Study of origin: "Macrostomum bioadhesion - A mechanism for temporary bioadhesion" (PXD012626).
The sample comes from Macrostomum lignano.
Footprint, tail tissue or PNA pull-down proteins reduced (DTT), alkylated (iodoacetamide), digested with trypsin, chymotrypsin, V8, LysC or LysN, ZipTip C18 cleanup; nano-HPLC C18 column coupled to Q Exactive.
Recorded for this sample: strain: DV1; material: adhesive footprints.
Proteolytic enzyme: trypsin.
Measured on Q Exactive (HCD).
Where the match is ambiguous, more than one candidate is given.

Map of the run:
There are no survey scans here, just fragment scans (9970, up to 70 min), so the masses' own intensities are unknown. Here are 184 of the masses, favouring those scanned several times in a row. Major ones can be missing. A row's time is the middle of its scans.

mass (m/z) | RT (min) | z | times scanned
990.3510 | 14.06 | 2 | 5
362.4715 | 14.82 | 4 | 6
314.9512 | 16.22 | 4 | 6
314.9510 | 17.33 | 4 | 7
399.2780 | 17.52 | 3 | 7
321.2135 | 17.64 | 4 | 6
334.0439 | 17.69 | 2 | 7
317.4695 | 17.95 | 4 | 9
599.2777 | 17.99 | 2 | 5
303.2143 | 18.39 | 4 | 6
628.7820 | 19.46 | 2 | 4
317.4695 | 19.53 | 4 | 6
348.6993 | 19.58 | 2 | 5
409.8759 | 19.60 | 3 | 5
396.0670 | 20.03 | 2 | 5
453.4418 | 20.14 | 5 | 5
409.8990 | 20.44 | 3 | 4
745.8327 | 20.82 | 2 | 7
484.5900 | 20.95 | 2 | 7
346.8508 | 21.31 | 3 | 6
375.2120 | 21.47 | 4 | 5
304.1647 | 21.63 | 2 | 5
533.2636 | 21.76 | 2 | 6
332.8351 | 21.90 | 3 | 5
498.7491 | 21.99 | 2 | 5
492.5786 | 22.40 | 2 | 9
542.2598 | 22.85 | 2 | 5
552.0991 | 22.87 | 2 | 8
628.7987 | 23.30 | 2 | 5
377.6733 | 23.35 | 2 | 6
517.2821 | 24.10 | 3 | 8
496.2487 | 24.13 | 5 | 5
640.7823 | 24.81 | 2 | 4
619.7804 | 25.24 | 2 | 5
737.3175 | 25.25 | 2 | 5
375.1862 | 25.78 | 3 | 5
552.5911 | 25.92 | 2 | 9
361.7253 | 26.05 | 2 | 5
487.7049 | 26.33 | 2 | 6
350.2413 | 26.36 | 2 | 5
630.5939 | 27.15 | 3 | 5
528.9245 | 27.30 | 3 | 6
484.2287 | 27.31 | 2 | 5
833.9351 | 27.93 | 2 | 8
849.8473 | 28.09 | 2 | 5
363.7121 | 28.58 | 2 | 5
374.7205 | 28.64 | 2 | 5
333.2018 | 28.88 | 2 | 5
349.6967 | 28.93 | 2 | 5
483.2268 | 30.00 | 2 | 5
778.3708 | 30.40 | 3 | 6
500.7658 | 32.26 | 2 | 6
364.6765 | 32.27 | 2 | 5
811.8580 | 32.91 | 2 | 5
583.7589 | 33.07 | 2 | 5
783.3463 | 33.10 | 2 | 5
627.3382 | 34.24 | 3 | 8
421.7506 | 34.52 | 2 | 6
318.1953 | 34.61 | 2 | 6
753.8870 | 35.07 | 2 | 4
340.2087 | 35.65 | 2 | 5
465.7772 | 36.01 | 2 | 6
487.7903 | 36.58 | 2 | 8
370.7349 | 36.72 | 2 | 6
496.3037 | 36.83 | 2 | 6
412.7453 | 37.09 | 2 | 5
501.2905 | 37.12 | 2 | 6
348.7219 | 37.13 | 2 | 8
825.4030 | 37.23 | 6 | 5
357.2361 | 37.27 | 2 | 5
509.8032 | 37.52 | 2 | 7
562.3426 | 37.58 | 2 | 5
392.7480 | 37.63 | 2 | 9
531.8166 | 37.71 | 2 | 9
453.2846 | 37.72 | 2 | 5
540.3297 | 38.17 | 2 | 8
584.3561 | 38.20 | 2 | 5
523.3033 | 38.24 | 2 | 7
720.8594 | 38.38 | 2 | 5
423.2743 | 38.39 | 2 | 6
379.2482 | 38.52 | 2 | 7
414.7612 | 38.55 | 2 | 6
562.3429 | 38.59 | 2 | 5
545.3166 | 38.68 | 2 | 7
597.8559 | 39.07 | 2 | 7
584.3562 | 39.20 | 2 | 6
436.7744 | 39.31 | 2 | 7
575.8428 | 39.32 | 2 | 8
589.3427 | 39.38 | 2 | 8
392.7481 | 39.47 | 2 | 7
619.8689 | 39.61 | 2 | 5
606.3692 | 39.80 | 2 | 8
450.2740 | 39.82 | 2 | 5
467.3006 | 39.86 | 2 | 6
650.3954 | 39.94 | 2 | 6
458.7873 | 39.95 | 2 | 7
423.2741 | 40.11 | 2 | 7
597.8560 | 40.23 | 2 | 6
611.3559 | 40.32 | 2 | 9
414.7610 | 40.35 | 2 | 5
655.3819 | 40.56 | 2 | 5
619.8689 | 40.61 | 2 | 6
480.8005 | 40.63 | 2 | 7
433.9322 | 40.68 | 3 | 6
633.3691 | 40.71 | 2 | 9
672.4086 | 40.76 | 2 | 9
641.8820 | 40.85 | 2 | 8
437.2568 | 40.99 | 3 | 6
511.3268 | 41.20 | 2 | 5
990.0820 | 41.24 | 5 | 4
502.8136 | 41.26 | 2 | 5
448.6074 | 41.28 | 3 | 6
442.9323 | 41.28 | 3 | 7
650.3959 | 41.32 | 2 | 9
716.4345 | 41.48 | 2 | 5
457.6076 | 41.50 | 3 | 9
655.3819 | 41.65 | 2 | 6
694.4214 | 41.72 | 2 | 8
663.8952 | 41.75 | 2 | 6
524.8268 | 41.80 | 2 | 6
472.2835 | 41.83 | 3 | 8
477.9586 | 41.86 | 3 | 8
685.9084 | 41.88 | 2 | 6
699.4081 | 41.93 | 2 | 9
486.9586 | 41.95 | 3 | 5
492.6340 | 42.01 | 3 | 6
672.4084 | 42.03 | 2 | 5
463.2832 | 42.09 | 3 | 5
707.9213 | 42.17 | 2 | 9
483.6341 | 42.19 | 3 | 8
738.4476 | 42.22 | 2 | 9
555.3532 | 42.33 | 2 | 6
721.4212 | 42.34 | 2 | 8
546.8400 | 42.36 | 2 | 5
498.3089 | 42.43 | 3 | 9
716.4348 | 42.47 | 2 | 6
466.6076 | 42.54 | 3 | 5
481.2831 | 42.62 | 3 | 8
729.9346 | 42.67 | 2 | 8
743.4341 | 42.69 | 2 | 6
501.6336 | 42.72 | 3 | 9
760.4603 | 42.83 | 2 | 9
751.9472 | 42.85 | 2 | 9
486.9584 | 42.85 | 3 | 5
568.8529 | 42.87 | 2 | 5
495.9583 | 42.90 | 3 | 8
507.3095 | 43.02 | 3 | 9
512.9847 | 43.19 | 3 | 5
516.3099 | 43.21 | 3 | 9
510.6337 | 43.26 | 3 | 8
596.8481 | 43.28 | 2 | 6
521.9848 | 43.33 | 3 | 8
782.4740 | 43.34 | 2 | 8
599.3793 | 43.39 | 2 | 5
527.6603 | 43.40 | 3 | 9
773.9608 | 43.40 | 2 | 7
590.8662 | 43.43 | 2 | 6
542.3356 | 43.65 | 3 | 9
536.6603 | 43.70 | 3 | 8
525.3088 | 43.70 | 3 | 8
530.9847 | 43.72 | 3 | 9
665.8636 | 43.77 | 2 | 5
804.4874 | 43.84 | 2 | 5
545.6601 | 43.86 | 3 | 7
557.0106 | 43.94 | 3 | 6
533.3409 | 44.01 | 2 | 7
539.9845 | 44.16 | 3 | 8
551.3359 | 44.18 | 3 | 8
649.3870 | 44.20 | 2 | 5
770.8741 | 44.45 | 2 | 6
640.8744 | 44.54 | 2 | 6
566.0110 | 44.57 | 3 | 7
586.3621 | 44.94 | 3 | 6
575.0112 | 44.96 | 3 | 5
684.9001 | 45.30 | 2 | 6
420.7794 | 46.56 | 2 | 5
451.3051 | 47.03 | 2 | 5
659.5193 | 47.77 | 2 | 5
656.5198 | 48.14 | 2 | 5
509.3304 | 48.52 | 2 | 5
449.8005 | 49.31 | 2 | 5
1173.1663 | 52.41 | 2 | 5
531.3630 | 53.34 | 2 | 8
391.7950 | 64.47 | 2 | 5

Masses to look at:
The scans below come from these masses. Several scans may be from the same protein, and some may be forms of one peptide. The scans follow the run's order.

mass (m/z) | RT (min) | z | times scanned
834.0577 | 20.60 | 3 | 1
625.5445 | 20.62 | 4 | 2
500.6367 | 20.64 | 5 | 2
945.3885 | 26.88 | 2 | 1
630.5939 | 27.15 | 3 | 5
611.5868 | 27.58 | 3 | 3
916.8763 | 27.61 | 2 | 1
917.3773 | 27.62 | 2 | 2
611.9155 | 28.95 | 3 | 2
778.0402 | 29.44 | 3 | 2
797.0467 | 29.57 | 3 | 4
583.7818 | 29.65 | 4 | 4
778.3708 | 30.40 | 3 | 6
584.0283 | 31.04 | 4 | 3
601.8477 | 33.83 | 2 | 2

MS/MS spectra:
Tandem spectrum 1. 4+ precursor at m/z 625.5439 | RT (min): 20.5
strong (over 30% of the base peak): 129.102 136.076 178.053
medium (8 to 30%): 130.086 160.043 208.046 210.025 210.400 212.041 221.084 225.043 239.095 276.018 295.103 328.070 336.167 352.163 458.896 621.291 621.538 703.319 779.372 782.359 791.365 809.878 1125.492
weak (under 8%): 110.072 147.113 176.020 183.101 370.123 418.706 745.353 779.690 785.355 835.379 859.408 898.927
Sequence: YNRYGQVEDVRC[Carbamidomethyl]QKPC[Carbamidomethyl]QGNK
Probability: 90%
Could also be: none in contention
From: WSC domain-containing protein (BOX15_Mlig032065g1, A0A267G580)
Peak assignments: y1 at 147.113, y6 at 703.319, y6^2 at 352.163, y11^3 at 458.896, y12^2 at 745.353, y13^2 at 809.878, y14^2 at 859.408, y19^3 at 779.372, b6 at 782.359, b9 at 1125.492, b14^2 at 898.927, y1-H2O at 129.102, y1-NH3 at 130.086, precursor-NH3^4 at 621.291, imm(Y) at 136.076, precursor-NH3^4 isotope at 621.538

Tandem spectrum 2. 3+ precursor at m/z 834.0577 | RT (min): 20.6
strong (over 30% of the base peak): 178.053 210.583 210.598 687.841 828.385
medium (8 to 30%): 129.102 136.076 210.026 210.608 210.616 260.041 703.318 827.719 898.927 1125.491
Sequence: YNRYGQVEDVRC[Carbamidomethyl]QKPC[Carbamidomethyl]QGNK at M+1
Probability: 60%
Could also be: none in contention
From: WSC domain-containing protein (BOX15_Mlig032065g1, A0A267G580), if the peptide is right
Peak assignments: y6 at 703.318, y11^2 at 687.841, b9 at 1125.491, b14^2 at 898.927, y1-H2O at 129.102, precursor-H2O^3 at 827.719, imm(Y) at 136.076

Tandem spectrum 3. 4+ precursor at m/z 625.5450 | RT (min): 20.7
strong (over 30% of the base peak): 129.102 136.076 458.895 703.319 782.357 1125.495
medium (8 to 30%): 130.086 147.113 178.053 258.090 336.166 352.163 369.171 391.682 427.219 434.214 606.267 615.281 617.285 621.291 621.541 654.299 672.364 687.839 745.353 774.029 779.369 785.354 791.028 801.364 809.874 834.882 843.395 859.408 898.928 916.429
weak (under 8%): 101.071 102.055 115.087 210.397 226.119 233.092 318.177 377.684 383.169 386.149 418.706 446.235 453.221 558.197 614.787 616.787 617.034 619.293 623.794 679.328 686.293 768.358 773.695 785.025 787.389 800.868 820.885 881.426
Same precursor as scan 1 and at about the same time. Shared peaks include that scan's y1, y6, y6^2, y11^3, y12^2, y13^2, y14^2 and y19^3.
Sequence: YNRYGQVEDVRC[Carbamidomethyl]QKPC[Carbamidomethyl]QGNK
Probability: 99%
Could also be: none in contention
From: WSC domain-containing protein (BOX15_Mlig032065g1, A0A267G580)
Peak assignments: y1 at 147.113, y3 at 318.177, y4 at 446.235, y5 at 606.267, y6 at 703.319, y6^2 at 352.163, y11^2 at 687.839, y11^3 at 458.895, y12^2 at 745.353, y13^2 at 809.874, y14^2 at 859.408, y19^3 at 779.369, b3 at 434.214, b5 at 654.299, b6 at 782.357, b6^2 at 391.682, b7 at 881.426, b9 at 1125.495, b13^2 at 834.882, b14^2 at 898.928, b19^3 at 785.025, y1-H2O at 129.102, y1-NH3 at 130.086, y6-NH3 at 686.293, y11-NH3^2 at 679.328, y13-H2O^2 at 800.868, y13-NH3^2 at 801.364, b6-NH3^2 at 383.169, precursor-NH3^4 at 621.291, int(PC[Carbamidomethyl]) at 258.090, int(PC[Carbamidomethyl]Q) at 386.149, imm(Q) at 101.071, imm(E) at 102.055, imm(Y) at 136.076, precursor-NH3^4 isotope at 621.541, b19^3 isotope at 785.354

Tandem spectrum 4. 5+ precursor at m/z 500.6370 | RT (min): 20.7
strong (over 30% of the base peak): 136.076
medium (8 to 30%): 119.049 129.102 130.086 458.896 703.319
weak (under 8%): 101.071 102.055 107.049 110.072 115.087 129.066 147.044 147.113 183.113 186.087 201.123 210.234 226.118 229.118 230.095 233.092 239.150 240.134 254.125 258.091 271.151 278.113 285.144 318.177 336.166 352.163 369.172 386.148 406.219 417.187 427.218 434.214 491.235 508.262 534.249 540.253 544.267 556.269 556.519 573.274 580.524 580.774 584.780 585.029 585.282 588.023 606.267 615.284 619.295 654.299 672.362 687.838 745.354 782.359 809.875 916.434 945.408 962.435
The same neutral mass as scan 1, in a different charge state and at about the same time. The peaks in common include scan 1's b6, y1, y6, y6^2, y11^3, y12^2 and y13^2.
Sequence: YNRYGQVEDVRC[Carbamidomethyl]QKPC[Carbamidomethyl]QGNK
Probability: 99%
Could also be: none in contention
From: WSC domain-containing protein (BOX15_Mlig032065g1, A0A267G580)
Peak assignments: y1 at 147.113, y3 at 318.177, y5 at 606.267, y6 at 703.319, y6^2 at 352.163, y11^2 at 687.838, y11^3 at 458.896, y12^2 at 745.354, y13^2 at 809.875, y13^3 at 540.253, y14^3 at 573.274, b2 at 278.113, b3 at 434.214, b5 at 654.299, b6 at 782.359, y1-H2O at 129.102, y1-NH3 at 130.086, b3-NH3 at 417.187, a3 at 406.219, int(GQ) at 186.087, int(VE-CO) at 201.123, int(VE) at 229.118, int(PC[Carbamidomethyl]-CO) at 230.095, int(PC[Carbamidomethyl]) at 258.091, int(NR) at 271.151, int(PC[Carbamidomethyl]Q) at 386.148, int(NRYG) at 491.235, int(VRC[Carbamidomethyl]Q) at 544.267, imm(Q) at 101.071, imm(E) at 102.055, imm(Y) at 136.076

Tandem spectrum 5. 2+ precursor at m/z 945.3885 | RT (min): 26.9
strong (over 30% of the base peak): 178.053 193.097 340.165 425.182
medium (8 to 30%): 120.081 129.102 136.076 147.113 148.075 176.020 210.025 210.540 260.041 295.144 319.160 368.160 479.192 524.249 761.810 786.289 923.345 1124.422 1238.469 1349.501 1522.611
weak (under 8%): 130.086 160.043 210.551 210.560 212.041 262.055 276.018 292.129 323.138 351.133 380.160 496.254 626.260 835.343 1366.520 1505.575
Sequence: [Carbamidomethyl]-YFGVQNSNHC[Carbamidomethyl]FC[Carbamidomethyl]GDK
Probability: 85%
Could also be: none in contention
From: WSC domain-containing protein (BOX15_Mlig032065g1, A0A267G580)
Peak assignments: y1 at 147.113, y3 at 319.160, y4 at 479.192, y5 at 626.260, y6 at 786.289, y7 at 923.345, y9 at 1124.422, y10 at 1238.469, y11 at 1366.520, y13 at 1522.611, y13^2 at 761.810, y14^2 at 835.343, b2 at 368.160, b3 at 425.182, b4 at 524.249, y1-H2O at 129.102, y1-NH3 at 130.086, y11-NH3 at 1349.501, y13-NH3 at 1505.575, a1 at 193.097, a2 at 340.165, a4 at 496.254, imm(F) at 120.081, imm(Y) at 136.076

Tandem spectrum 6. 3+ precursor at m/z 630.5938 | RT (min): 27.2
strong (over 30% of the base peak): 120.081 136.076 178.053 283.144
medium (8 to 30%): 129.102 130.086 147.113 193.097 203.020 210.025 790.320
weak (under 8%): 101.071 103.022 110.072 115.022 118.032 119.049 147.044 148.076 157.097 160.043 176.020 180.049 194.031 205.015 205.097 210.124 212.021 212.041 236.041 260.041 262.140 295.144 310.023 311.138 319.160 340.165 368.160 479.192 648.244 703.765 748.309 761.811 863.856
Same neutral mass as scan 5, in a different charge state and at about the same time. A modification may sit on another residue here, which would move the fragments between the two sites. The peaks in common include that scan's y1, y3 and y4.
Sequence: YFGVQNSNH[Carbamidomethyl]C[Carbamidomethyl]FC[Carbamidomethyl]GDK
Probability: 70%
Could also be: none in contention
From: WSC domain-containing protein (BOX15_Mlig032065g1, A0A267G580), if the peptide is right
Peak assignments: y1 at 147.113, y2 at 262.140, y3 at 319.160, y4 at 479.192, y10^2 at 648.244, y12^2 at 761.811, y13^2 at 790.320, y14^2 at 863.856, b2 at 311.138, b3 at 368.160, y1-H2O at 129.102, y1-NH3 at 130.086, y11-NH3^2 at 703.765, a2 at 283.144, a3 at 340.165, int(GV) at 157.097, int(FG) at 205.097, imm(Q) at 101.071, imm(H) at 110.072, imm(F) at 120.081, imm(Y) at 136.076

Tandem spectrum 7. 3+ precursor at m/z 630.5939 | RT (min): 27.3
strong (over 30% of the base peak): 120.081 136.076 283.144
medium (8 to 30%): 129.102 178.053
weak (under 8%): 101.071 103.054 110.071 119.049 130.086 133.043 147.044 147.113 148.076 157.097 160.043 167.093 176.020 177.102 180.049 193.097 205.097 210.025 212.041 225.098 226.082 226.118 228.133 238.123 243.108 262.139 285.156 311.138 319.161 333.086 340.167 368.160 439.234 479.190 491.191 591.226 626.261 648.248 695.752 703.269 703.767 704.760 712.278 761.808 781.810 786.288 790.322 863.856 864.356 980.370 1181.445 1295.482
Same neutral mass as scan 5, at another charge and at about the same time. A modification may sit on another residue here, which would move the fragments between the two sites. The peaks in common include scan 5's y1, y3, y4, y5 and y6.
Sequence: YFGVQNSNH[Carbamidomethyl]C[Carbamidomethyl]FC[Carbamidomethyl]GDK
Probability: 90%
Could also be: none in contention
From: WSC domain-containing protein (BOX15_Mlig032065g1, A0A267G580)
Peak assignments: y1 at 147.113, y2 at 262.139, y3 at 319.161, y4 at 479.190, y5 at 626.261, y6 at 786.288, y7 at 980.370, y9 at 1181.445, y9^2 at 591.226, y10 at 1295.482, y10^2 at 648.248, y11^2 at 712.278, y12^2 at 761.808, y13^2 at 790.322, y14^2 at 863.856, b2 at 311.138, b3 at 368.160, y1-H2O at 129.102, y1-NH3 at 130.086, y11-H2O^2 at 703.269, y11-NH3^2 at 703.767, y13-NH3^2 at 781.810, a2 at 283.144, a3 at 340.167, int(GV) at 157.097, int(FG-CO) at 177.102, int(FG) at 205.097, int(VQ) at 228.133, int(QN) at 243.108, int(GVQ) at 285.156, int(C[Carbamidomethyl]GD) at 333.086, imm(Q) at 101.071, imm(H) at 110.071, imm(F) at 120.081, imm(C(cam)) at 133.043, imm(Y) at 136.076, y14^2 isotope at 864.356

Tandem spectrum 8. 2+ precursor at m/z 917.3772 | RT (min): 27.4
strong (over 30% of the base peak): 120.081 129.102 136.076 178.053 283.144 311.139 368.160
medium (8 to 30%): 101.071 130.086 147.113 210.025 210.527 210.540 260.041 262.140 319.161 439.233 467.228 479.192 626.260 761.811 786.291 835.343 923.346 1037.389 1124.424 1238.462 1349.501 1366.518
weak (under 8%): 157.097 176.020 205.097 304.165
Sequence: YFGVQNSNHC[Carbamidomethyl]FC[Carbamidomethyl]GDK at M+1
Probability: 99%
Could also be: none in contention
From: WSC domain-containing protein (BOX15_Mlig032065g1, A0A267G580)
Peak assignments: y1 at 147.113, y2 at 262.140, y3 at 319.161, y4 at 479.192, y5 at 626.260, y6 at 786.291, y7 at 923.346, y8 at 1037.389, y9 at 1124.424, y10 at 1238.462, y11 at 1366.518, y13^2 at 761.811, y14^2 at 835.343, b2 at 311.139, b3 at 368.160, b4 at 467.228, y1-H2O at 129.102, y1-NH3 at 130.086, y11-NH3 at 1349.501, a2 at 283.144, a4 at 439.233, int(GV) at 157.097, int(FG) at 205.097, int(FGV) at 304.165, imm(Q) at 101.071, imm(F) at 120.081, imm(Y) at 136.076

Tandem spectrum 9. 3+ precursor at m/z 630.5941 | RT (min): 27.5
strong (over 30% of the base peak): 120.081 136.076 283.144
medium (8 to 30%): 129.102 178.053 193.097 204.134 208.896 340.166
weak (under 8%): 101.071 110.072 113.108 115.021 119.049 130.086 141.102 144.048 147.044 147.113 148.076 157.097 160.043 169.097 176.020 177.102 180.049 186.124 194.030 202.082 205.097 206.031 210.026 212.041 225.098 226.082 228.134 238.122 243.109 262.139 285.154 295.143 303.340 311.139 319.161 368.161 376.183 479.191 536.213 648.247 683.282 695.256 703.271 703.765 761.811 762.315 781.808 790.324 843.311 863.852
The same precursor as scan 7 and at about the same time. A modification may sit on another residue here, which would move the fragments between the two sites. The peaks in common include that scan's b2, b3, y1, y10^2, y12^2, y13^2 and y14^2.
Sequence: YFGVQNSNHC[Carbamidomethyl]FC[Carbamidomethyl]GD[Carbamidomethyl]K
Probability: 70%
Could also be: none in contention
From: WSC domain-containing protein (BOX15_Mlig032065g1, A0A267G580), if the peptide is right
Peak assignments: y1 at 147.113, y2 at 319.161, y3 at 376.183, y4 at 536.213, y5 at 683.282, y6 at 843.311, y10^2 at 648.247, y12^2 at 761.811, y13^2 at 790.324, y14^2 at 863.852, b2 at 311.139, b3 at 368.161, y1-H2O at 129.102, y1-NH3 at 130.086, y11-H2O^2 at 703.271, y11-NH3^2 at 703.765, y13-NH3^2 at 781.808, a2 at 283.144, a3 at 340.166, int(GV) at 157.097, int(FG-CO) at 177.102, int(NS) at 202.082, int(FG) at 205.097, int(VQ) at 228.134, int(QN) at 243.109, int(GVQ) at 285.154, imm(Q) at 101.071, imm(H) at 110.072, imm(F) at 120.081, imm(Y) at 136.076, y12^2 isotope at 762.315

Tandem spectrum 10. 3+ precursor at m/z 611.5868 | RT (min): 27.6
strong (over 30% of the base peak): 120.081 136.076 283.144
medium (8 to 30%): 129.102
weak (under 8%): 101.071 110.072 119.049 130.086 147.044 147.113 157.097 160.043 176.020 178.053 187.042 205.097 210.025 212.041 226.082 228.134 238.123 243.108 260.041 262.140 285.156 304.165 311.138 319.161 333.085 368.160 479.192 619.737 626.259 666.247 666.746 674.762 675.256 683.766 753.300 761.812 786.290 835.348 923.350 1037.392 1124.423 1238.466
Against scan 7, the neutral mass is about 57.02 Da lighter. Shared peaks include that scan's b2, b3, y1, y2, y3, y4, y5 and y6. Moved by the same mass, divided by the ion's charge: that scan's y7 to 923.350, y9 to 1124.423, y10 to 1238.466, y10^2 to 619.737, y11^2 to 683.766.
Sequence: YFGVQNSNHC[Carbamidomethyl]FC[Carbamidomethyl]GDK
Probability: 99%
Could also be: none in contention
From: WSC domain-containing protein (BOX15_Mlig032065g1, A0A267G580)
Peak assignments: y1 at 147.113, y2 at 262.140, y3 at 319.161, y4 at 479.192, y5 at 626.259, y6 at 786.290, y7 at 923.350, y8 at 1037.392, y9 at 1124.423, y10 at 1238.466, y10^2 at 619.737, y11^2 at 683.766, y13^2 at 761.812, y14^2 at 835.348, b2 at 311.138, b3 at 368.160, y1-H2O at 129.102, y1-NH3 at 130.086, y11-H2O^2 at 674.762, y11-NH3^2 at 675.256, y13-NH3^2 at 753.300, a2 at 283.144, int(GV) at 157.097, int(FG) at 205.097, int(VQ) at 228.134, int(QN) at 243.108, int(GVQ) at 285.156, int(FGV) at 304.165, int(C[Carbamidomethyl]GD) at 333.085, imm(Q) at 101.071, imm(H) at 110.072, imm(F) at 120.081, imm(Y) at 136.076

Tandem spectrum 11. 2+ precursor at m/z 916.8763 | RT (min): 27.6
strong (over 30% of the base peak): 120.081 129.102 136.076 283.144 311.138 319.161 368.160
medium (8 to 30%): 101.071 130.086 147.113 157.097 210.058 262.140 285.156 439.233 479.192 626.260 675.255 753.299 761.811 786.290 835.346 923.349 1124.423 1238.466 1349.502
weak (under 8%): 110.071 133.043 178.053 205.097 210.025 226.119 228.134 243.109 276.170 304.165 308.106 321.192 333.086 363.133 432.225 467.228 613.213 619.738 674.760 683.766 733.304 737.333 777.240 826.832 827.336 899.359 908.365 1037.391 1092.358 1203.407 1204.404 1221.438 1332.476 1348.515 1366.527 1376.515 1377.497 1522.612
Same neutral mass as scan 10, at another charge and at about the same time. The peaks in common include that scan's y7, y8, y9, y10, y10^2, y11^2, y13^2 and y14^2.
Sequence: YFGVQNSNHC[Carbamidomethyl]FC[Carbamidomethyl]GDK
Probability: 99%
Could also be: none in contention
From: WSC domain-containing protein (BOX15_Mlig032065g1, A0A267G580)
Peak assignments: y1 at 147.113, y2 at 262.140, y3 at 319.161, y4 at 479.192, y5 at 626.260, y6 at 786.290, y7 at 923.349, y8 at 1037.391, y9 at 1124.423, y10 at 1238.466, y10^2 at 619.738, y11 at 1366.527, y11^2 at 683.766, y12^2 at 733.304, y13 at 1522.612, y13^2 at 761.811, y14^2 at 835.346, b2 at 311.138, b3 at 368.160, b4 at 467.228, y1-H2O at 129.102, y1-NH3 at 130.086, y10-NH3 at 1221.438, y11-H2O at 1348.515, y11-NH3 at 1349.502, y11-H2O^2 at 674.760, y11-NH3^2 at 675.255, y13-NH3^2 at 753.299, y14-NH3^2 at 826.832, a2 at 283.144, a4 at 439.233, precursor-NH3^2 at 908.365, int(GV) at 157.097, int(FG) at 205.097, int(VQ) at 228.134, int(QN) at 243.109, int(GVQ) at 285.156, int(FGV) at 304.165, int(C[Carbamidomethyl]F) at 308.106, int(C[Carbamidomethyl]GD) at 333.086, int(FGVQ) at 432.225, imm(Q) at 101.071, imm(H) at 110.071, imm(F) at 120.081, imm(C(cam)) at 133.043, imm(Y) at 136.076, y14-NH3^2 isotope at 827.336

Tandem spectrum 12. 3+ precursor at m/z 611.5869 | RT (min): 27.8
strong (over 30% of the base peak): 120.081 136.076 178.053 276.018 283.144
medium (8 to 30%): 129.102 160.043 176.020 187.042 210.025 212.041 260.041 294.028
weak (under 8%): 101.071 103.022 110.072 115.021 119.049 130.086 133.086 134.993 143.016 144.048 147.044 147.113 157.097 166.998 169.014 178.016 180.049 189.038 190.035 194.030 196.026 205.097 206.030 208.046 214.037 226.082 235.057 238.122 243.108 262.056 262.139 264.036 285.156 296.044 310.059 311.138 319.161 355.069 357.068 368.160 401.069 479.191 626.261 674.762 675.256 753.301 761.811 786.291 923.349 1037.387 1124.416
Same precursor as scan 10 and at about the same time. Shared peaks include scan 10's y3, y4, y5, y6, y7, y8, y9 and y13^2.
Sequence: YFGVQNSNHC[Carbamidomethyl]FC[Carbamidomethyl]GDK
Probability: 99%
Could also be: none in contention
From: WSC domain-containing protein (BOX15_Mlig032065g1, A0A267G580)
Peak assignments: y1 at 147.113, y2 at 262.139, y3 at 319.161, y4 at 479.191, y5 at 626.261, y6 at 786.291, y7 at 923.349, y8 at 1037.387, y9 at 1124.416, y13^2 at 761.811, b2 at 311.138, b3 at 368.160, y1-H2O at 129.102, y1-NH3 at 130.086, y11-H2O^2 at 674.762, y11-NH3^2 at 675.256, y13-NH3^2 at 753.301, a2 at 283.144, int(GVQ) at 285.156, imm(Q) at 101.071, imm(H) at 110.072, imm(F) at 120.081, imm(Y) at 136.076

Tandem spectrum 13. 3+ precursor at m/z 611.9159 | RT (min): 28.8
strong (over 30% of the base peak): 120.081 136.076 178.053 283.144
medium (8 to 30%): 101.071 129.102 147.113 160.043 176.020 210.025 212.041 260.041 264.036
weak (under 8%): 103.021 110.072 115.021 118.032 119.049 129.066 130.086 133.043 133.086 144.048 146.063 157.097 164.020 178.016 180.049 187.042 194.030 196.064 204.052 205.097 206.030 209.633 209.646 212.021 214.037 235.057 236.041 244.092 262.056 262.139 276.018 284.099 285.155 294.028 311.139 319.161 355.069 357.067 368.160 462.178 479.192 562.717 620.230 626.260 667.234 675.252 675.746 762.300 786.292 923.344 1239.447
Against scan 12, the neutral mass is about 0.99 Da heavier. Recurring here: scan 12's b3, y1, y2, y3, y4, y5, y6 and y7. Shifted by that mass, divided by the ion's charge: scan 12's y13^2 to 762.300.
Sequence: YFGVQN[Deamidated]SNHC[Carbamidomethyl]FC[Carbamidomethyl]GDK
Probability: 90%
Could also be: YFGVQNSN[Deamidated]HC[Carbamidomethyl]FC[Carbamidomethyl]GDK, probability 5%
From: WSC domain-containing protein (BOX15_Mlig032065g1, A0A267G580)
Peak assignments, taking the likeliest candidate: y1 at 147.113, y2 at 262.139, y3 at 319.161, y4 at 479.192, y5 at 626.260, y6 at 786.292, y7 at 923.344, y7^2 at 462.178, y9^2 at 562.717, y10 at 1239.447, y10^2 at 620.230, y13^2 at 762.300, b2 at 311.139, b3 at 368.160, y1-H2O at 129.102, y1-NH3 at 130.086, y11-H2O^2 at 675.252, y11-NH3^2 at 675.746, a2 at 283.144, int(GV) at 157.097, int(FG) at 205.097, int(QN[Deamidated]) at 244.092, int(GVQ) at 285.155, imm(Q) at 101.071, imm(H) at 110.072, imm(F) at 120.081, imm(C(cam)) at 133.043, imm(Y) at 136.076

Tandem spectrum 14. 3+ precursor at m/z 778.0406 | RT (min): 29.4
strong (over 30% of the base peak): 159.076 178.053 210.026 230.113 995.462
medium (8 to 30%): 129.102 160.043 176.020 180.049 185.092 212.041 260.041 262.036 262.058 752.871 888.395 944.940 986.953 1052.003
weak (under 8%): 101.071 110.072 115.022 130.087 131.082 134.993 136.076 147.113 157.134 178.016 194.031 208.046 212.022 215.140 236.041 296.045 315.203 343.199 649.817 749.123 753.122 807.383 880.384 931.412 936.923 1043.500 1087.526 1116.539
Sequence: TGAITLNNC[Carbamidomethyl]RQAC[Carbamidomethyl]WRYGYK
Probability: 90%
Could also be: none in contention
From: WSC domain-containing protein (BOX15_Mlig032065g1, A0A267G580)
Peak assignments: y1 at 147.113, y13^2 at 888.395, y14^2 at 944.940, y15^2 at 995.462, y16^2 at 1052.003, y17^2 at 1087.526, b2 at 159.076, b3 at 230.113, b4 at 343.199, y1-H2O at 129.102, y1-NH3 at 130.087, y15-NH3^2 at 986.953, y16-NH3^2 at 1043.500, a2 at 131.082, a4 at 315.203, imm(Q) at 101.071, imm(Y) at 136.076

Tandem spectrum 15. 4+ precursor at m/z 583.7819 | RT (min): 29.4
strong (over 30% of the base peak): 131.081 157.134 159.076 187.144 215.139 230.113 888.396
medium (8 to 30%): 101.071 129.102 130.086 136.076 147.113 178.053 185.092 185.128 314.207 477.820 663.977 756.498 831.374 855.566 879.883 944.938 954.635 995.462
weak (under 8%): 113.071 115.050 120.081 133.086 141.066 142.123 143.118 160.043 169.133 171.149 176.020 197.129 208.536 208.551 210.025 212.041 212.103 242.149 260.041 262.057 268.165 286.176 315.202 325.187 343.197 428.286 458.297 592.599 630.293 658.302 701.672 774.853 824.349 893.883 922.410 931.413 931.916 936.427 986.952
The same neutral mass as scan 14, in a different charge state and at about the same time. Shared peaks include scan 14's b2, b3, b4, y1, y13^2, y14^2 and y15^2.
Sequence: TGAITLNNC[Carbamidomethyl]RQAC[Carbamidomethyl]WRYGYK
Probability: 90%
Could also be: none in contention
From: WSC domain-containing protein (BOX15_Mlig032065g1, A0A267G580)
Peak assignments: y1 at 147.113, y12^2 at 831.374, y13^2 at 888.396, y13^3 at 592.599, y14^2 at 944.938, y14^3 at 630.293, y15^2 at 995.462, y15^3 at 663.977, y16^3 at 701.672, b2 at 159.076, b3 at 230.113, b4 at 343.197, y1-H2O at 129.102, y1-NH3 at 130.086, y13-NH3^2 at 879.883, y14-NH3^2 at 936.427, y15-NH3^2 at 986.952, b2-H2O at 141.066, b3-H2O at 212.103, b4-H2O at 325.187, a2 at 131.081, a4 at 315.202, int(AI-CO) at 157.134, int(AI) at 185.128, int(IT-CO) at 187.144, int(IT-H2O) at 197.129, int(IT) at 215.139, int(GAI) at 242.149, int(AIT-H2O) at 268.165, int(AIT) at 286.176, imm(Q) at 101.071, imm(Y) at 136.076

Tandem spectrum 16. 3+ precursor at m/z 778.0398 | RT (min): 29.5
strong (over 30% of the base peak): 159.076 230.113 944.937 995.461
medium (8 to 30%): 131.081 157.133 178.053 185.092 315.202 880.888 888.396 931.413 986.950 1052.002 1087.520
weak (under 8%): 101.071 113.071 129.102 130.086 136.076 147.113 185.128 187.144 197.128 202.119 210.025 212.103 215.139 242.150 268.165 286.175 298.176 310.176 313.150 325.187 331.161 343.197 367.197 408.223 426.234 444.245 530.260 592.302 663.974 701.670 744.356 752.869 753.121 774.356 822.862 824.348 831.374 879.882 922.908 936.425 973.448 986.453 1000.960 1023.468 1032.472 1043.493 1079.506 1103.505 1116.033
The same neutral mass as scan 15, at another charge and at about the same time. The peaks in common include that scan's b3, b4, y1, y12^2, y13^2, y14^2, y15^2 and y16^3.
Sequence: TGAITLNNC[Carbamidomethyl]RQAC[Carbamidomethyl]WRYGYK
Probability: 99%
Could also be: none in contention
From: WSC domain-containing protein (BOX15_Mlig032065g1, A0A267G580)
Peak assignments: y1 at 147.113, y2 at 310.176, y3 at 367.197, y4 at 530.260, y7 at 1032.472, y8 at 1103.505, y11^2 at 774.356, y12^2 at 831.374, y13^2 at 888.396, y14^2 at 944.937, y15^2 at 995.461, y16^2 at 1052.002, y16^3 at 701.670, y17^2 at 1087.520, y18^2 at 1116.033, y18^3 at 744.356, b2 at 159.076, b3 at 230.113, b4 at 343.197, b5 at 444.245, y1-H2O at 129.102, y1-NH3 at 130.086, y12-NH3^2 at 822.862, y13-NH3^2 at 879.882, y14-NH3^2 at 936.425, y15-H2O^2 at 986.453, y15-NH3^2 at 986.950, y16-NH3^2 at 1043.493, b3-H2O at 212.103, b4-H2O at 325.187, b5-H2O at 426.234, a2 at 131.081, a3 at 202.119, a4 at 315.202, int(AI-CO) at 157.133, int(AI) at 185.128, int(IT-CO) at 187.144, int(IT-H2O) at 197.128, int(IT) at 215.139, int(GAI) at 242.150, int(AIT-H2O) at 268.165, int(AIT) at 286.175, imm(Q) at 101.071, imm(Y) at 136.076

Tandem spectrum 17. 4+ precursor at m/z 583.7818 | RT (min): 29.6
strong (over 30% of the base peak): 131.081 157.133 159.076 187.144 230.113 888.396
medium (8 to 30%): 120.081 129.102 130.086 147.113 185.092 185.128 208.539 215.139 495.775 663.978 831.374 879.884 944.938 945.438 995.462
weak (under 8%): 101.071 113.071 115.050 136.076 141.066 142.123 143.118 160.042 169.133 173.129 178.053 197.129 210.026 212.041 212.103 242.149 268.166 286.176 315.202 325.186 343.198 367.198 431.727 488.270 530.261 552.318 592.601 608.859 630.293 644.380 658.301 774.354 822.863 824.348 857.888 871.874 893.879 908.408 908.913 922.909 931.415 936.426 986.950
Same precursor as scan 15 and at about the same time. The peaks in common include that scan's y1, y12^2, y13^2, y13^3, y14^2, y14^3, y15^2 and y15^3.
Sequence: TGAITLNNC[Carbamidomethyl]RQAC[Carbamidomethyl]WRYGYK
Probability: 99%
Could also be: none in contention
From: WSC domain-containing protein (BOX15_Mlig032065g1, A0A267G580)
Peak assignments: y1 at 147.113, y3 at 367.198, y4 at 530.261, y11^2 at 774.354, y12^2 at 831.374, y13^2 at 888.396, y13^3 at 592.601, y14^2 at 944.938, y14^3 at 630.293, y15^2 at 995.462, y15^3 at 663.978, b2 at 159.076, b3 at 230.113, b4 at 343.198, b9 at 945.438, y1-H2O at 129.102, y1-NH3 at 130.086, y12-NH3^2 at 822.863, y13-NH3^2 at 879.884, y14-NH3^2 at 936.426, y15-NH3^2 at 986.950, b2-H2O at 141.066, b3-H2O at 212.103, b4-H2O at 325.186, a2 at 131.081, a4 at 315.202, int(AI-CO) at 157.133, int(AI) at 185.128, int(IT-CO) at 187.144, int(IT-H2O) at 197.129, int(IT) at 215.139, int(GAI) at 242.149, int(AIT-H2O) at 268.166, int(AIT) at 286.176, imm(Q) at 101.071, imm(Y) at 136.076

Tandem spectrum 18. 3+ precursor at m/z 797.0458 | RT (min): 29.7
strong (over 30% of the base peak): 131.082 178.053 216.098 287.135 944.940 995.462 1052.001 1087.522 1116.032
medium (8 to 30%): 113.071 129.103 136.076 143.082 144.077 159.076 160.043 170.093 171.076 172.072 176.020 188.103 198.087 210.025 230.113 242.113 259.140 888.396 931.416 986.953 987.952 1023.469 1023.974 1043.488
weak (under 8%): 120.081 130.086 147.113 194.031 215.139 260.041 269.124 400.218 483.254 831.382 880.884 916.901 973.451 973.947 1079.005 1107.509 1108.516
Sequence: [Carbamidomethyl]-TGAITLNNC[Carbamidomethyl]RQAC[Carbamidomethyl]WRYGYK
Probability: 40%
Could also be: none in contention
From: WSC domain-containing protein (BOX15_Mlig032065g1, A0A267G580), if the peptide is right
Peak assignments: y1 at 147.113, y12^2 at 831.382, y13^2 at 888.396, y14^2 at 944.940, y15^2 at 995.462, y16^2 at 1052.001, y17^2 at 1087.522, y18^2 at 1116.032, b1 at 159.076, b2 at 216.098, b3 at 287.135, b4 at 400.218, y1-H2O at 129.103, y1-NH3 at 130.086, y15-NH3^2 at 986.953, y16-NH3^2 at 1043.488, y17-NH3^2 at 1079.005, y18-NH3^2 at 1107.509, b2-H2O at 198.087, b3-H2O at 269.124, b5-H2O at 483.254, a1 at 131.082, a2 at 188.103, a3 at 259.140, int(IT) at 215.139, imm(Y) at 136.076

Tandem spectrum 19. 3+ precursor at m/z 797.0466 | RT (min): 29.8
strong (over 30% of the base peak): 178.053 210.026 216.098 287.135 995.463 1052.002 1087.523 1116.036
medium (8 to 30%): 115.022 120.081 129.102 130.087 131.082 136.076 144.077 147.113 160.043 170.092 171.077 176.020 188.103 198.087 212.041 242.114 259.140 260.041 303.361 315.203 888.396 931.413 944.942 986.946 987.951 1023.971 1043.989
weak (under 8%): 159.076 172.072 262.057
Sequence: [Carbamidomethyl]-TGAITLNNC[Carbamidomethyl]RQAC[Carbamidomethyl]WRYGYK
Probability: 40%
Could also be: none in contention
From: WSC domain-containing protein (BOX15_Mlig032065g1, A0A267G580), if the peptide is right
Peak assignments: y1 at 147.113, y13^2 at 888.396, y14^2 at 944.942, y15^2 at 995.463, y16^2 at 1052.002, y17^2 at 1087.523, y18^2 at 1116.036, b1 at 159.076, b2 at 216.098, b3 at 287.135, y1-H2O at 129.102, y1-NH3 at 130.087, y15-NH3^2 at 986.946, b2-H2O at 198.087, a1 at 131.082, a2 at 188.103, a3 at 259.140, imm(Y) at 136.076

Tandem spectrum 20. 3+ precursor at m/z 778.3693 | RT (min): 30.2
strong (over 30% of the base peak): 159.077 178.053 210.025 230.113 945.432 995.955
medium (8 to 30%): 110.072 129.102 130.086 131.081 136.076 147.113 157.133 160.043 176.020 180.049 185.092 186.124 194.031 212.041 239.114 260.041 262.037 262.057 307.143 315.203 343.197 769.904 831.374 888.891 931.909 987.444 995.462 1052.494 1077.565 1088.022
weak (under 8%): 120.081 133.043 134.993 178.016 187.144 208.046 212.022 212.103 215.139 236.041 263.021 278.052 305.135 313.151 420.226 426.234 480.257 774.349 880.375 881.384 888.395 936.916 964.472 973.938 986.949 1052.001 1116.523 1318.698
Relative to scan 14, this peptide measures about 0.99 Da heavier. Recurring here: that scan's b2, b3, b4 and y1. Shifted by that mass, divided by the ion's charge: that scan's y13^2 to 888.891, y14^2 to 945.432, y15^2 to 995.955, y16^2 to 1052.494, y17^2 to 1088.022.
Sequence: TGAITLN[Deamidated]NC[Carbamidomethyl]RQAC[Carbamidomethyl]WRYGYK
Probability: 95%
Could also be: none in contention
From: WSC domain-containing protein (BOX15_Mlig032065g1, A0A267G580)
Peak assignments: y1 at 147.113, y11^2 at 774.349, y12^2 at 831.374, y13^2 at 888.891, y14^2 at 945.432, y15^2 at 995.955, y16^2 at 1052.494, y17^2 at 1088.022, y18^2 at 1116.523, b2 at 159.077, b3 at 230.113, b4 at 343.197, y1-H2O at 129.102, y1-NH3 at 130.086, y13-NH3^2 at 880.375, y14-NH3^2 at 936.916, y15-H2O^2 at 986.949, y15-NH3^2 at 987.444, b3-H2O at 212.103, b5-H2O at 426.234, a2 at 131.081, a4 at 315.203, int(IT-CO) at 187.144, int(IT) at 215.139, imm(C(cam)) at 133.043, imm(Y) at 136.076

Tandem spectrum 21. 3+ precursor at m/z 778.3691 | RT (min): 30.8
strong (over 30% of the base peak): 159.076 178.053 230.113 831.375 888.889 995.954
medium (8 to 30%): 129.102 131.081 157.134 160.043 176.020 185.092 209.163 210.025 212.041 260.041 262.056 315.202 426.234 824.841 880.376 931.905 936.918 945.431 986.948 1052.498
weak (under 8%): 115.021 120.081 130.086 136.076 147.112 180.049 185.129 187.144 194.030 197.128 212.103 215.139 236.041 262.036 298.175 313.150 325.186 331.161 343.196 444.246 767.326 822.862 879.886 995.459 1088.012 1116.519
Same precursor as scan 20. Recurring here: scan 20's y1, y12^2, y13^2, y14^2, y15^2, y16^2, y17^2 and y18^2.
Sequence: TGAITLN[Deamidated]NC[Carbamidomethyl]RQAC[Carbamidomethyl]WRYGYK
Probability: 90%
Could also be: none in contention
From: WSC domain-containing protein (BOX15_Mlig032065g1, A0A267G580)
Peak assignments: y1 at 147.112, y12^2 at 831.375, y13^2 at 888.889, y14^2 at 945.431, y15^2 at 995.954, y16^2 at 1052.498, y17^2 at 1088.012, y18^2 at 1116.519, b2 at 159.076, b3 at 230.113, b4 at 343.196, b5 at 444.246, y1-H2O at 129.102, y1-NH3 at 130.086, y12-NH3^2 at 822.862, y13-NH3^2 at 880.376, y14-NH3^2 at 936.918, y15-H2O^2 at 986.948, b3-H2O at 212.103, b4-H2O at 325.186, b5-H2O at 426.234, a2 at 131.081, a4 at 315.202, int(AI-CO) at 157.134, int(AI) at 185.129, int(IT-CO) at 187.144, int(IT-H2O) at 197.128, int(IT) at 215.139, imm(Y) at 136.076

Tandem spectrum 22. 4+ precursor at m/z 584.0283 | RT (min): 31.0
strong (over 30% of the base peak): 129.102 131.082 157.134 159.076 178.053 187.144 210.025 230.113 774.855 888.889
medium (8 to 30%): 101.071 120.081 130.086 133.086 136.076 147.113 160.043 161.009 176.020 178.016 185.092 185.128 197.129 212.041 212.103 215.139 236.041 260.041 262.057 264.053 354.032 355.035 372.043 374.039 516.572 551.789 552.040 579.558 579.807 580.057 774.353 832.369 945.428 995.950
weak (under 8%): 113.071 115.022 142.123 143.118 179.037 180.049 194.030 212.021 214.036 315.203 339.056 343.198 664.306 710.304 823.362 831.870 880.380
Same neutral mass as scan 21, in a different charge state and at about the same time. A modification may sit on another residue here, which would move the fragments between the two sites. Shared peaks include that scan's b2, b3, b4, y1, y13^2, y14^2 and y15^2.
Sequence: TGAITLNN[Deamidated]C[Carbamidomethyl]RQAC[Carbamidomethyl]WRYGYK
Probability: 75%
Could also be: TGAITLNNC[Carbamidomethyl]RQ[Deamidated]AC[Carbamidomethyl]WRYGYK, probability 5%; TGAITLN[Deamidated]NC[Carbamidomethyl]RQAC[Carbamidomethyl]WRYGYK, probability 5%
From: WSC domain-containing protein (BOX15_Mlig032065g1, A0A267G580)
Peak assignments, taking the likeliest candidate: y1 at 147.113, y11^2 at 774.353, y11^3 at 516.572, y12^2 at 831.870, y13^2 at 888.889, y14^2 at 945.428, y15^2 at 995.950, y15^3 at 664.306, b2 at 159.076, b3 at 230.113, b4 at 343.198, y1-H2O at 129.102, y1-NH3 at 130.086, y12-NH3^2 at 823.362, y13-NH3^2 at 880.380, b3-H2O at 212.103, a2 at 131.082, a4 at 315.203, imm(Q) at 101.071, imm(Y) at 136.076, y11^2 isotope at 774.855, y12^2 isotope at 832.369

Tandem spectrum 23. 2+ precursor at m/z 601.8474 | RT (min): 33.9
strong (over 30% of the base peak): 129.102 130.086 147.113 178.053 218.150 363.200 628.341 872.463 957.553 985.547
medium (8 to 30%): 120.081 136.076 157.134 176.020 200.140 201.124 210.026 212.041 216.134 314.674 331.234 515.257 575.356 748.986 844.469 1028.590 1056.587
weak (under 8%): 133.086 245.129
Sequence: [Carbamidomethyl]-SVRDLPFLAK
Probability: 65%
Could also be: none in contention
From: WSC domain-containing protein (BOX15_Mlig032065g1, A0A267G580), if the peptide is right
Peak assignments: y1 at 147.113, y2 at 218.150, y3 at 331.234, y5 at 575.356, b4 at 515.257, b5 at 628.341, b5^2 at 314.674, b6^2 at 363.200, b7 at 872.463, b8 at 985.547, b9 at 1056.587, y1-H2O at 129.102, y1-NH3 at 130.086, y2-H2O at 200.140, y2-NH3 at 201.124, a2 at 216.134, a7 at 844.469, a8 at 957.553, a9 at 1028.590, int(PF) at 245.129, imm(F) at 120.081

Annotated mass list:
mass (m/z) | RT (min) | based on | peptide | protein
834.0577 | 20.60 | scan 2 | YNRYGQVEDVRC[Carbamidomethyl]QKPC[Carbamidomethyl]QGNK at M+1 (uncertain) | WSC domain-containing protein (A0A267G580), if the peptide is right
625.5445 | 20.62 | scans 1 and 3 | YNRYGQVEDVRC[Carbamidomethyl]QKPC[Carbamidomethyl]QGNK | WSC domain-containing protein (A0A267G580)
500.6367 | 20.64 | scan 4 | YNRYGQVEDVRC[Carbamidomethyl]QKPC[Carbamidomethyl]QGNK | WSC domain-containing protein (A0A267G580)
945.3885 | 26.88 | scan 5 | [Carbamidomethyl]-YFGVQNSNHC[Carbamidomethyl]FC[Carbamidomethyl]GDK | WSC domain-containing protein (A0A267G580)
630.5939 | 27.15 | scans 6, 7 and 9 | YFGVQNSNH[Carbamidomethyl]C[Carbamidomethyl]FC[Carbamidomethyl]GDK | WSC domain-containing protein (A0A267G580)
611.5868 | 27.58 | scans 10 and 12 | YFGVQNSNHC[Carbamidomethyl]FC[Carbamidomethyl]GDK | WSC domain-containing protein (A0A267G580)
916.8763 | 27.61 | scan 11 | YFGVQNSNHC[Carbamidomethyl]FC[Carbamidomethyl]GDK | WSC domain-containing protein (A0A267G580)
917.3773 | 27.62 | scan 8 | YFGVQNSNHC[Carbamidomethyl]FC[Carbamidomethyl]GDK at M+1 | WSC domain-containing protein (A0A267G580)
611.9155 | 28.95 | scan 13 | YFGVQN[Deamidated]SNHC[Carbamidomethyl]FC[Carbamidomethyl]GDK (site uncertain) | WSC domain-containing protein (A0A267G580)
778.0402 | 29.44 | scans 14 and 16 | TGAITLNNC[Carbamidomethyl]RQAC[Carbamidomethyl]WRYGYK | WSC domain-containing protein (A0A267G580)
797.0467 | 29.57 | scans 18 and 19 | [Carbamidomethyl]-TGAITLNNC[Carbamidomethyl]RQAC[Carbamidomethyl]WRYGYK (only a guess) | WSC domain-containing protein (A0A267G580), if the peptide is right
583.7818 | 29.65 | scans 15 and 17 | TGAITLNNC[Carbamidomethyl]RQAC[Carbamidomethyl]WRYGYK | WSC domain-containing protein (A0A267G580)
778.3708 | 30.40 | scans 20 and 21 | TGAITLN[Deamidated]NC[Carbamidomethyl]RQAC[Carbamidomethyl]WRYGYK | WSC domain-containing protein (A0A267G580)
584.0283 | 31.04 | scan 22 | TGAITLNN[Deamidated]C[Carbamidomethyl]RQAC[Carbamidomethyl]WRYGYK (site uncertain) | WSC domain-containing protein (A0A267G580)
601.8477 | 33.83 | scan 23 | [Carbamidomethyl]-SVRDLPFLAK (uncertain) | WSC domain-containing protein (A0A267G580), if the peptide is right

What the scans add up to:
- Scans 1, 3, 4, 5, 7, 8, 10, 11, 12, 13, 14, 15, 16, 17, 20, 21 and 22: 3 peptides of WSC domain-containing protein (BOX15_Mlig032065g1, A0A267G580). These scans cover residues 754-807 of its 1483 residues. Scans 2, 6, 9, 18, 19 and 23 may belong here too.